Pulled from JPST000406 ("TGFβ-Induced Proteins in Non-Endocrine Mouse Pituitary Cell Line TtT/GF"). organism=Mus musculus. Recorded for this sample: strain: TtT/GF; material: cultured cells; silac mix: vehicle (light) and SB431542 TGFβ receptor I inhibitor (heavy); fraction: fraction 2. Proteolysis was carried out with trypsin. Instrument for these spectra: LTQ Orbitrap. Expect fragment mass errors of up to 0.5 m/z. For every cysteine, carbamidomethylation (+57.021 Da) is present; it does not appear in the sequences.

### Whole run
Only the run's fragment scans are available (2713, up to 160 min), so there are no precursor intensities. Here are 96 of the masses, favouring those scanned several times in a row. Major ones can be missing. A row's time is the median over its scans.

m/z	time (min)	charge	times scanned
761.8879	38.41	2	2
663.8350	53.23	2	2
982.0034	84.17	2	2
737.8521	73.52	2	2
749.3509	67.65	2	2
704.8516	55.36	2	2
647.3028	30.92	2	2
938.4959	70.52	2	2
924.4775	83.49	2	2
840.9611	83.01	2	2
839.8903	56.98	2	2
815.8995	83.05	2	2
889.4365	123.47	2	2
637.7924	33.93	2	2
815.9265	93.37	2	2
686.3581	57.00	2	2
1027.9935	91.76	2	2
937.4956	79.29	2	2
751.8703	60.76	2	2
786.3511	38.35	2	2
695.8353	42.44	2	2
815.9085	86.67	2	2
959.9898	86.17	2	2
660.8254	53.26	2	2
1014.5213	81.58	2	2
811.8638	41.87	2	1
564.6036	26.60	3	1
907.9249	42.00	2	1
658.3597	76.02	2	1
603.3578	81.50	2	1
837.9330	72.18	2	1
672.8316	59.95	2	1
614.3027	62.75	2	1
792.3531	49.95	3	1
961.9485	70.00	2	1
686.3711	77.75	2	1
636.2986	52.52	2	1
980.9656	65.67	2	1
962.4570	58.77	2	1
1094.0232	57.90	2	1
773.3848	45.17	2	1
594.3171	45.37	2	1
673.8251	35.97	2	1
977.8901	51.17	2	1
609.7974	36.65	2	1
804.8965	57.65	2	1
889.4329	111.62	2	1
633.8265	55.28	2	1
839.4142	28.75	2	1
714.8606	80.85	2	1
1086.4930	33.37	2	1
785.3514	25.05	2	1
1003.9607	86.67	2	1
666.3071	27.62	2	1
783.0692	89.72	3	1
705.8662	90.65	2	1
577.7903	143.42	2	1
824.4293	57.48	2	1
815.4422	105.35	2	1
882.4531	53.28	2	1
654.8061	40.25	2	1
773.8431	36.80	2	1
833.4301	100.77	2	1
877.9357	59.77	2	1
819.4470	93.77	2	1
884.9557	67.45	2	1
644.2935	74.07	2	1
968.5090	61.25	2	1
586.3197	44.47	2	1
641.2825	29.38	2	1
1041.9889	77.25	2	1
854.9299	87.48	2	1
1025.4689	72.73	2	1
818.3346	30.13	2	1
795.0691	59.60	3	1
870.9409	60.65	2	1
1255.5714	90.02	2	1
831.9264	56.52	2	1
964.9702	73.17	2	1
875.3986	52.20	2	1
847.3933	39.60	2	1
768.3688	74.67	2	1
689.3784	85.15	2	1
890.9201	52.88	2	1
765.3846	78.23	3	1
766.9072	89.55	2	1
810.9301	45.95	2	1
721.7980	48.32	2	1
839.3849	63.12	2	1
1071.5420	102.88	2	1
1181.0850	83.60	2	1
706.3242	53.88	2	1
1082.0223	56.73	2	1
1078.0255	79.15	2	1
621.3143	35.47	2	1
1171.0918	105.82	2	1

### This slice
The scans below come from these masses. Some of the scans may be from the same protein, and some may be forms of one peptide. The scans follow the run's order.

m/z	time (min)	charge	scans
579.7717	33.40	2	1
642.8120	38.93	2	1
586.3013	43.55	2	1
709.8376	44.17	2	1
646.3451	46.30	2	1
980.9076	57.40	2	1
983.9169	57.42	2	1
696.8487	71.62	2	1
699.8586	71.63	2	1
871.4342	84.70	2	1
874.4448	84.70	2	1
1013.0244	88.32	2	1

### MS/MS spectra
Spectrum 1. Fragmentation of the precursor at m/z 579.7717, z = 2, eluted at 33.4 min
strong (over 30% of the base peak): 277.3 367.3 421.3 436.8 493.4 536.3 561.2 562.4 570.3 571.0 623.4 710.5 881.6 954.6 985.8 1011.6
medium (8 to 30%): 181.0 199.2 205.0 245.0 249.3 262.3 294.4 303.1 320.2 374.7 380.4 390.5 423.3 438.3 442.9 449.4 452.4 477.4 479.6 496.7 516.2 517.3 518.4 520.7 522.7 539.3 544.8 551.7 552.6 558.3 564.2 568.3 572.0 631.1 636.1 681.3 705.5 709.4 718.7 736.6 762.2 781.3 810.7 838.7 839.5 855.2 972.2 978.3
Ions assigned: 294.4 -> y2, 423.3 -> y3, 552.6 -> y4, 623.4 -> y5, 710.5 -> y6, 839.5 -> y7, 954.6 -> y8, 1011.6 -> y9, 320.2 -> b3, 449.4 -> b4, 536.3 -> b5, 736.6 -> b7, 518.4 -> b5-H2O, 421.3 -> a4, 571.0 -> parent-H2O^2+
Proposed peptide: FGDESAEEIR(+6)
Est. probability: 99%
Could also be: none

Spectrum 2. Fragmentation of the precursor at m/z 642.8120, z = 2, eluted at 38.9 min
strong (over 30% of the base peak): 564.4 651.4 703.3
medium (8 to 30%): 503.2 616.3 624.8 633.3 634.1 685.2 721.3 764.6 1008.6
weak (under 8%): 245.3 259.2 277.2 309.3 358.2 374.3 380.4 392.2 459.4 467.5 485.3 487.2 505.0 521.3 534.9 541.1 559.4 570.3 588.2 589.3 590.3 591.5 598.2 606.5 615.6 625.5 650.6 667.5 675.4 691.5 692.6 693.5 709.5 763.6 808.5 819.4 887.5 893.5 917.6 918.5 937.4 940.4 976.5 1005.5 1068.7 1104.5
Ions assigned: 309.3 -> y2, 467.5 -> y4, 564.4 -> y5, 651.4 -> y6, 764.6 -> y7, 893.5 -> y8, 1008.6 -> y9, 505.0 -> y9^2+, 277.2 -> b2, 392.2 -> b3, 521.3 -> b4, 721.3 -> b6, 976.5 -> b9, 1104.5 -> b10, 259.2 -> b2-H2O, 374.3 -> b3-H2O, 503.2 -> b4-H2O, 616.3 -> b5-H2O, 703.3 -> b6-H2O, 634.1 -> parent-H2O^2+
Proposed peptide: EFDELSPSAQR(+6)
Est. probability: 99%
Could also be: none

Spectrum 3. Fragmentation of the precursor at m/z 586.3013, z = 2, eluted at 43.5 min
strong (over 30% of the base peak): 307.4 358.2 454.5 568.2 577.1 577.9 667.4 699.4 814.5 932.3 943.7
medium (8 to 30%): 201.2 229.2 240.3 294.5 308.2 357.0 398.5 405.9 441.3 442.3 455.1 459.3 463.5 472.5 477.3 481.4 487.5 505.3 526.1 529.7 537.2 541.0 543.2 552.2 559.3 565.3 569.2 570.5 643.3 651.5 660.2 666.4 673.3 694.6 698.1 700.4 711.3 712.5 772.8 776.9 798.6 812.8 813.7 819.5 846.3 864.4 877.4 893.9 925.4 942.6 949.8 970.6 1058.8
Ions assigned: 240.3 -> y2, 481.4 -> y4, 667.4 -> y6, 814.5 -> y7, 943.7 -> y8, 472.5 -> y8^2+, 229.2 -> b2, 358.2 -> b3, 505.3 -> b4, 819.5 -> b7, 673.3 -> b6-H2O, 201.2 -> a2, 477.3 -> a4, 577.1 -> parent-H2O^2+
Proposed peptide: LDEFGEQLSK(+6)
Est. probability: 99%
Could also be: none

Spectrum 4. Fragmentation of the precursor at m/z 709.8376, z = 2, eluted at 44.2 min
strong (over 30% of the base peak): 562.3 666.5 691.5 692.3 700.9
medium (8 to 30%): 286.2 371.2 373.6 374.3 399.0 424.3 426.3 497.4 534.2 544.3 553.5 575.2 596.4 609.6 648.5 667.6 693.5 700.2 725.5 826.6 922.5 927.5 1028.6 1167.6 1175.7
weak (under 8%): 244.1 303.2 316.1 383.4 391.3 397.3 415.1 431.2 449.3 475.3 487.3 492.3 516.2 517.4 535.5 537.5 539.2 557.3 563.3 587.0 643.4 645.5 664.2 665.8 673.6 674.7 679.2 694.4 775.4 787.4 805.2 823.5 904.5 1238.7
Ions assigned: 383.4 -> y3, 497.4 -> y4, 596.4 -> y5, 725.5 -> y6, 826.6 -> y7, 927.5 -> y8, 1028.6 -> y9, 1175.7 -> y10, 244.1 -> b2, 391.3 -> b3, 492.3 -> b4, 823.5 -> b7, 922.5 -> b8, 1167.6 -> b10, 1238.7 -> b11, 374.3 -> b3-NH3, 475.3 -> b4-NH3, 575.2 -> b5-H2O, 904.5 -> b8-H2O, 700.9 -> parent-H2O^2+
Proposed peptide: DQFTTTEVNMAR(+6)
Est. probability: 99%
Could also be: none

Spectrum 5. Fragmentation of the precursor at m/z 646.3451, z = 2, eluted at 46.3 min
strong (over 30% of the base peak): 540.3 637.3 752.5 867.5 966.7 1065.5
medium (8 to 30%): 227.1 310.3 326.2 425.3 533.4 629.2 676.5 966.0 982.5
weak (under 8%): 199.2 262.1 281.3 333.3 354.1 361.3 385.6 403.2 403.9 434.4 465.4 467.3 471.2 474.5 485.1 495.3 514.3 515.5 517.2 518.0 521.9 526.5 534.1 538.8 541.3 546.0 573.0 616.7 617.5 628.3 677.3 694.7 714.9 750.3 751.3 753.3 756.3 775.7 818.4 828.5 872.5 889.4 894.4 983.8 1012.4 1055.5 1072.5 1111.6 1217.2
Ions assigned: 310.3 -> y2, 752.5 -> y6, 966.7 -> y8, 1065.5 -> y9, 533.4 -> y9^2+, 227.1 -> b2, 326.2 -> b3, 540.3 -> b5, 982.5 -> b9, 1111.6 -> b10, 199.2 -> a2, 425.3 -> b4 or y3, 867.5 -> y7 or b8, 541.3 -> b5 isotope, 753.3 -> y6 isotope
Proposed peptide: LLVVDPETDER(+6)
Est. probability: 99%
Could also be: none

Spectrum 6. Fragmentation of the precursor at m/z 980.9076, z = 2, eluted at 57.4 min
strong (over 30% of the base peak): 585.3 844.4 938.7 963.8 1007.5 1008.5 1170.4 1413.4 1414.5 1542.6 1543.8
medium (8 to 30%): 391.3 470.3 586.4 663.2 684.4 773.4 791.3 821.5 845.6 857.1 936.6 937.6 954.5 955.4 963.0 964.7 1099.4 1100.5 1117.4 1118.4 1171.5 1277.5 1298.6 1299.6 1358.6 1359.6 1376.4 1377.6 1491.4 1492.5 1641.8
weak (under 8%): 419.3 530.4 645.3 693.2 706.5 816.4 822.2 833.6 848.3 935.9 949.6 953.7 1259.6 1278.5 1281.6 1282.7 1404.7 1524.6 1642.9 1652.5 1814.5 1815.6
Ions assigned: 470.3 -> y3, 585.3 -> y4, 684.4 -> y5, 844.4 -> y6, 1007.5 -> y7, 1170.4 -> y8, 1298.6 -> y9, 1413.4 -> y10, 1542.6 -> y11, 1641.8 -> y12, 821.5 -> y12^2+, 857.1 -> y13^2+, 419.3 -> b4, 663.2 -> b6, 791.3 -> b7, 954.5 -> b8, 1277.5 -> b10, 1281.6 -> y9-NH3, 1524.6 -> y11-H2O, 530.4 -> b5-H2O, 645.3 -> b6-H2O, 773.4 -> b7-H2O, 936.6 -> b8-H2O, 1259.6 -> b10-H2O, 1358.6 -> b11-H2O, 391.3 -> a4, 586.4 -> y4 isotope, 845.6 -> y6 isotope, 955.4 -> b8 isotope, 1008.5 -> y7 isotope, 1171.5 -> y8 isotope, 1278.5 -> b10 isotope, 1282.7 -> y9-NH3 isotope, 1299.6 -> y9 isotope, 1414.5 -> y10 isotope, 1543.8 -> y11 isotope, 1642.9 -> y12 isotope
Proposed peptide: FTAVEDQYYCVDCYK
Est. probability: 99%
Could also be: none

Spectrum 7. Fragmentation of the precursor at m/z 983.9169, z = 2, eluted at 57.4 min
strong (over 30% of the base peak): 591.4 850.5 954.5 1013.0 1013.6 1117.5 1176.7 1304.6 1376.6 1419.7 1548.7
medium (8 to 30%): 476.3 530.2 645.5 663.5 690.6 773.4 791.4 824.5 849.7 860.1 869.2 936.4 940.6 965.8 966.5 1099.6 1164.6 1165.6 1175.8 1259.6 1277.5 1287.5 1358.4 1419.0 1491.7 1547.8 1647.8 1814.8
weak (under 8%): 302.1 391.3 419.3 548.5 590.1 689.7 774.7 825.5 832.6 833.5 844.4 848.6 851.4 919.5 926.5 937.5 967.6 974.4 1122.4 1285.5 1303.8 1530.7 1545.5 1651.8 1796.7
Relative to scan 6, the neutral mass is about 6.02 Da heavier. Recurring here: that scan's b4, b6, b7, b8 and b10. Moved by the same mass: that scan's y3 to 476.3, y4 to 591.4, y5 to 690.6, y6 to 850.5, y7 to 1013.6.
Ions assigned: 476.3 -> y3, 591.4 -> y4, 690.6 -> y5, 850.5 -> y6, 1013.6 -> y7, 1176.7 -> y8, 1304.6 -> y9, 1419.7 -> y10, 1548.7 -> y11, 1647.8 -> y12, 824.5 -> y12^2+, 860.1 -> y13^2+, 419.3 -> b4, 548.5 -> b5, 663.5 -> b6, 791.4 -> b7, 954.5 -> b8, 1117.5 -> b9, 1277.5 -> b10, 1376.6 -> b11, 1491.7 -> b12, 1651.8 -> b13, 1814.8 -> b14, 832.6 -> y6-H2O, 1287.5 -> y9-NH3, 1530.7 -> y11-H2O, 302.1 -> b3-H2O, 530.2 -> b5-H2O, 645.5 -> b6-H2O, 773.4 -> b7-H2O, 936.4 -> b8-H2O, 1099.6 -> b9-H2O, 1259.6 -> b10-H2O, 1796.7 -> b14-H2O, 391.3 -> a4, 926.5 -> a8, 851.4 -> y6 isotope
Proposed peptide: FTAVEDQYYCVDCYK(+6)
Est. probability: 99%
Could also be: none

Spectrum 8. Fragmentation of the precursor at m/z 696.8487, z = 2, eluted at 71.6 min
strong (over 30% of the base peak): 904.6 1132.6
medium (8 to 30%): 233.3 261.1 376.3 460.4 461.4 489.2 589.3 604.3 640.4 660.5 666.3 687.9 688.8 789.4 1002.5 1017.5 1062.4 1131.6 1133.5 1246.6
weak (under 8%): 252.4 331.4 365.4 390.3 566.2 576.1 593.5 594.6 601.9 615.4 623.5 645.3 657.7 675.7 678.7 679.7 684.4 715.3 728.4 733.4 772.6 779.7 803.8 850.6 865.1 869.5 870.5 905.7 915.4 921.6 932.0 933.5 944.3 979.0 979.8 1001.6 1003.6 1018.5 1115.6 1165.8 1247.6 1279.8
Ions assigned: 331.4 -> y3, 460.4 -> y4, 589.3 -> y5, 660.5 -> y6, 789.4 -> y7, 904.6 -> y8, 1017.5 -> y9, 1132.6 -> y10, 640.4 -> y11^2+, 261.1 -> b2, 376.3 -> b3, 489.2 -> b4, 604.3 -> b5, 733.4 -> b6, 933.5 -> b8, 1062.4 -> b9, 1246.6 -> b11, 715.3 -> b6-H2O, 915.4 -> b8-H2O, 233.3 -> a2, 687.9 -> parent-H2O^2+, 905.7 -> y8 isotope, 1018.5 -> y9 isotope, 1247.6 -> b11 isotope
Proposed peptide: IFDIDEAEEAIK
Est. probability: 99%
Could also be: none

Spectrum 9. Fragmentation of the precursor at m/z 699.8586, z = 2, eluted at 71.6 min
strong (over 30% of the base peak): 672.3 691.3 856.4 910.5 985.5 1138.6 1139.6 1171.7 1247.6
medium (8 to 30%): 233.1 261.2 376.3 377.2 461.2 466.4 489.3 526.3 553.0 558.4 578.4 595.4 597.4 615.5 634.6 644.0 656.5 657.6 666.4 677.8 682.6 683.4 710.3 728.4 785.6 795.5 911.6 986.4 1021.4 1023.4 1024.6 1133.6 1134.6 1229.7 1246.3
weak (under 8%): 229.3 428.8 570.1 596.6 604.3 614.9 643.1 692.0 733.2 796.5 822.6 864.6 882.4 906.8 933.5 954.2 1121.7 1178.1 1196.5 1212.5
Compared with scan 8, the neutral mass is about 6.02 Da heavier. Shared peaks include that scan's b2, b3, b4, b5 and b8. Moved by the same mass: that scan's y4 to 466.4, y5 to 595.4, y6 to 666.4, y7 to 795.5, y8 to 910.5.
Ions assigned: 466.4 -> y4, 595.4 -> y5, 666.4 -> y6, 795.5 -> y7, 910.5 -> y8, 1138.6 -> y10, 570.1 -> y10^2+, 261.2 -> b2, 376.3 -> b3, 489.3 -> b4, 604.3 -> b5, 933.5 -> b8, 1133.6 -> b10, 578.4 -> y5-NH3, 233.1 -> a2, 461.2 -> a4, 691.3 -> parent-H2O^2+, 796.5 -> y7 isotope, 911.6 -> y8 isotope, 1139.6 -> y10 isotope
Proposed peptide: IFDIDEAEEAIK(+6)
Est. probability: 99%
Could also be: none

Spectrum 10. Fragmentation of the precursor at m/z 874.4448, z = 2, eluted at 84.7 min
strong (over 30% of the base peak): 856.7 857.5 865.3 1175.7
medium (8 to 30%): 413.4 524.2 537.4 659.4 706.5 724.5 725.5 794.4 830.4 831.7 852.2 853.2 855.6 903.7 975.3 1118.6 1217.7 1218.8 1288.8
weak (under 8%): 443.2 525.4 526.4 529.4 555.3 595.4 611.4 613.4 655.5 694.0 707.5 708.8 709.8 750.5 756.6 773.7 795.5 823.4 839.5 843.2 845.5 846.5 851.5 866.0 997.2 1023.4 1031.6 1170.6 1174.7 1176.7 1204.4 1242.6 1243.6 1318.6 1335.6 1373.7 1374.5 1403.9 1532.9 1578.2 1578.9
Ions assigned: 413.4 -> y3, 526.4 -> y4, 655.5 -> y5, 756.6 -> y6, 903.7 -> y7, 1031.6 -> y8, 1118.6 -> y9, 1175.7 -> y10, 1288.8 -> y11, 1403.9 -> y12, 1532.9 -> y13, 845.5 -> b8, 1335.6 -> b12, 443.2 -> b4-NH3, 555.3 -> b5-H2O, 613.4 -> b6-NH3, 1318.6 -> b12-NH3, 1578.9 -> b14-NH3, 865.3 -> parent-H2O^2+, 846.5 -> b8 isotope, 1176.7 -> y10 isotope
Proposed peptide: QSEDLGSQFTEIFIK(+6)
Est. probability: 99%
Could also be: none

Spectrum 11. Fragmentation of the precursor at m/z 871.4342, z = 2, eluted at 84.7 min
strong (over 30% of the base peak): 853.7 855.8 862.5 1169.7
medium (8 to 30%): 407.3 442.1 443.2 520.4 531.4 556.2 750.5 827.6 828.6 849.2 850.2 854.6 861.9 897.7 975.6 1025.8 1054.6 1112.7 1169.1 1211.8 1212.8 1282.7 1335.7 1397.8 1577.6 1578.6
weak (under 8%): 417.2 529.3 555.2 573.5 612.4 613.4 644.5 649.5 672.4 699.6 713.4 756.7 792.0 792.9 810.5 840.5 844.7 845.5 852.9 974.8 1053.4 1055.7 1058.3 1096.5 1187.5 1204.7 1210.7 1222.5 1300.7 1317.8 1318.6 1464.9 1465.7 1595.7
Relative to scan 10, this peptide measures about 6.02 Da lighter. The peaks in common include that scan's b8 and b12. Shifted by that mass: that scan's y3 to 407.3, y4 to 520.4, y5 to 649.5, y6 to 750.5, y7 to 897.7.
Ions assigned: 407.3 -> y3, 520.4 -> y4, 649.5 -> y5, 750.5 -> y6, 897.7 -> y7, 1025.8 -> y8, 1112.7 -> y9, 1169.7 -> y10, 1282.7 -> y11, 1397.8 -> y12, 845.5 -> b8, 1222.5 -> b11, 1335.7 -> b12, 555.2 -> b5-H2O, 556.2 -> b5-NH3, 612.4 -> b6-H2O, 613.4 -> b6-NH3, 1204.7 -> b11-H2O, 1317.8 -> b12-H2O, 862.5 -> parent-H2O^2+
Proposed peptide: QSEDLGSQFTEIFIK
Est. probability: 99%
Could also be: none

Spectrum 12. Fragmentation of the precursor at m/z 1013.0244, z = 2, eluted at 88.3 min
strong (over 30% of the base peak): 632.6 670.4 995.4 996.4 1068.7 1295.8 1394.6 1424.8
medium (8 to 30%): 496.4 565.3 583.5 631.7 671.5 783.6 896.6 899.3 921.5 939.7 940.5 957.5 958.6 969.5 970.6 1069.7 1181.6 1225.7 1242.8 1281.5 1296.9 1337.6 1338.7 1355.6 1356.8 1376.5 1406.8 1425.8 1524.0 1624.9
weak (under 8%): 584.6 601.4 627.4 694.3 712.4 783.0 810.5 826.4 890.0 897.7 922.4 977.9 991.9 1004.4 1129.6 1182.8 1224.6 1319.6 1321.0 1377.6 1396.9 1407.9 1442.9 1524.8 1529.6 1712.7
Ions assigned: 496.4 -> y4, 670.4 -> y6, 783.6 -> y7, 896.6 -> y8, 1068.7 -> y10, 1181.6 -> y11, 1295.8 -> y12, 1424.8 -> y13, 1524.0 -> y14, 1624.9 -> y15, 899.3 -> y17^2+, 601.4 -> b6, 957.5 -> b9, 1129.6 -> b11, 1242.8 -> b12, 1355.6 -> b13, 1442.9 -> b14, 565.3 -> y5-H2O, 1406.8 -> y13-H2O, 890.0 -> y17-H2O^2+, 712.4 -> b7-H2O, 826.4 -> b8-H2O, 939.7 -> b9-H2O, 1224.6 -> b12-H2O, 1225.7 -> b12-NH3, 1337.6 -> b13-H2O, 583.5 -> y5 or b6-H2O, 671.5 -> y6 isotope, 897.7 -> y8 isotope, 958.6 -> b9 isotope, 1069.7 -> y10 isotope, 1182.8 -> y11 isotope, 1296.9 -> y12 isotope, 1356.8 -> b13 isotope
Proposed peptide: VETATVENIGDLLSSSIDR(+6)
Est. probability: 99%
Could also be: none

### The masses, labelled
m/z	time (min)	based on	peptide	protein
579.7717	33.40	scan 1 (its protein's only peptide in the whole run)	FGDESAEEIR(+6)	Odr4 (rests on one peptide)
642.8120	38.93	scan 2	EFDELSPSAQR(+6)	Atp2a2
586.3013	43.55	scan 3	LDEFGEQLSK(+6)	Atp2a2 (or a close relative)
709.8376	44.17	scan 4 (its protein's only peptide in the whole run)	DQFTTTEVNMAR(+6)	Vbp1 (rests on one peptide)
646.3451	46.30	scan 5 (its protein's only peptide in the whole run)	LLVVDPETDER(+6)	Nherf1 (rests on one peptide)
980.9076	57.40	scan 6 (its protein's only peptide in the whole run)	FTAVEDQYYCVDCYK	Fhl1 (rests on one peptide)
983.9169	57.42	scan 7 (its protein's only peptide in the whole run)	FTAVEDQYYCVDCYK(+6)	Fhl1 (rests on one peptide)
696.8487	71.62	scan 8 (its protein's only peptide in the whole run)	IFDIDEAEEAIK	Eif2s2 (rests on one peptide)
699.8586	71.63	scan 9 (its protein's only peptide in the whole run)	IFDIDEAEEAIK(+6)	Eif2s2 (rests on one peptide)
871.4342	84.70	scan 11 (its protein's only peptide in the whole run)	QSEDLGSQFTEIFIK	Uso1 (rests on one peptide)
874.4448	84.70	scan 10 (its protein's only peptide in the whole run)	QSEDLGSQFTEIFIK(+6)	Uso1 (rests on one peptide)
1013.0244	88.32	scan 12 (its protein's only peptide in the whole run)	VETATVENIGDLLSSSIDR(+6)	Ikbip (rests on one peptide)

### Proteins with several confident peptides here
- Scans 2 and 3: 2 peptides of Sarcoplasmic/endoplasmic reticulum calcium ATPase 2 (Atp2a2, O55143). These scans cover residues 253-262 and 656-666 of its 1044 residues. 1 of the peptides could also come from a close relative.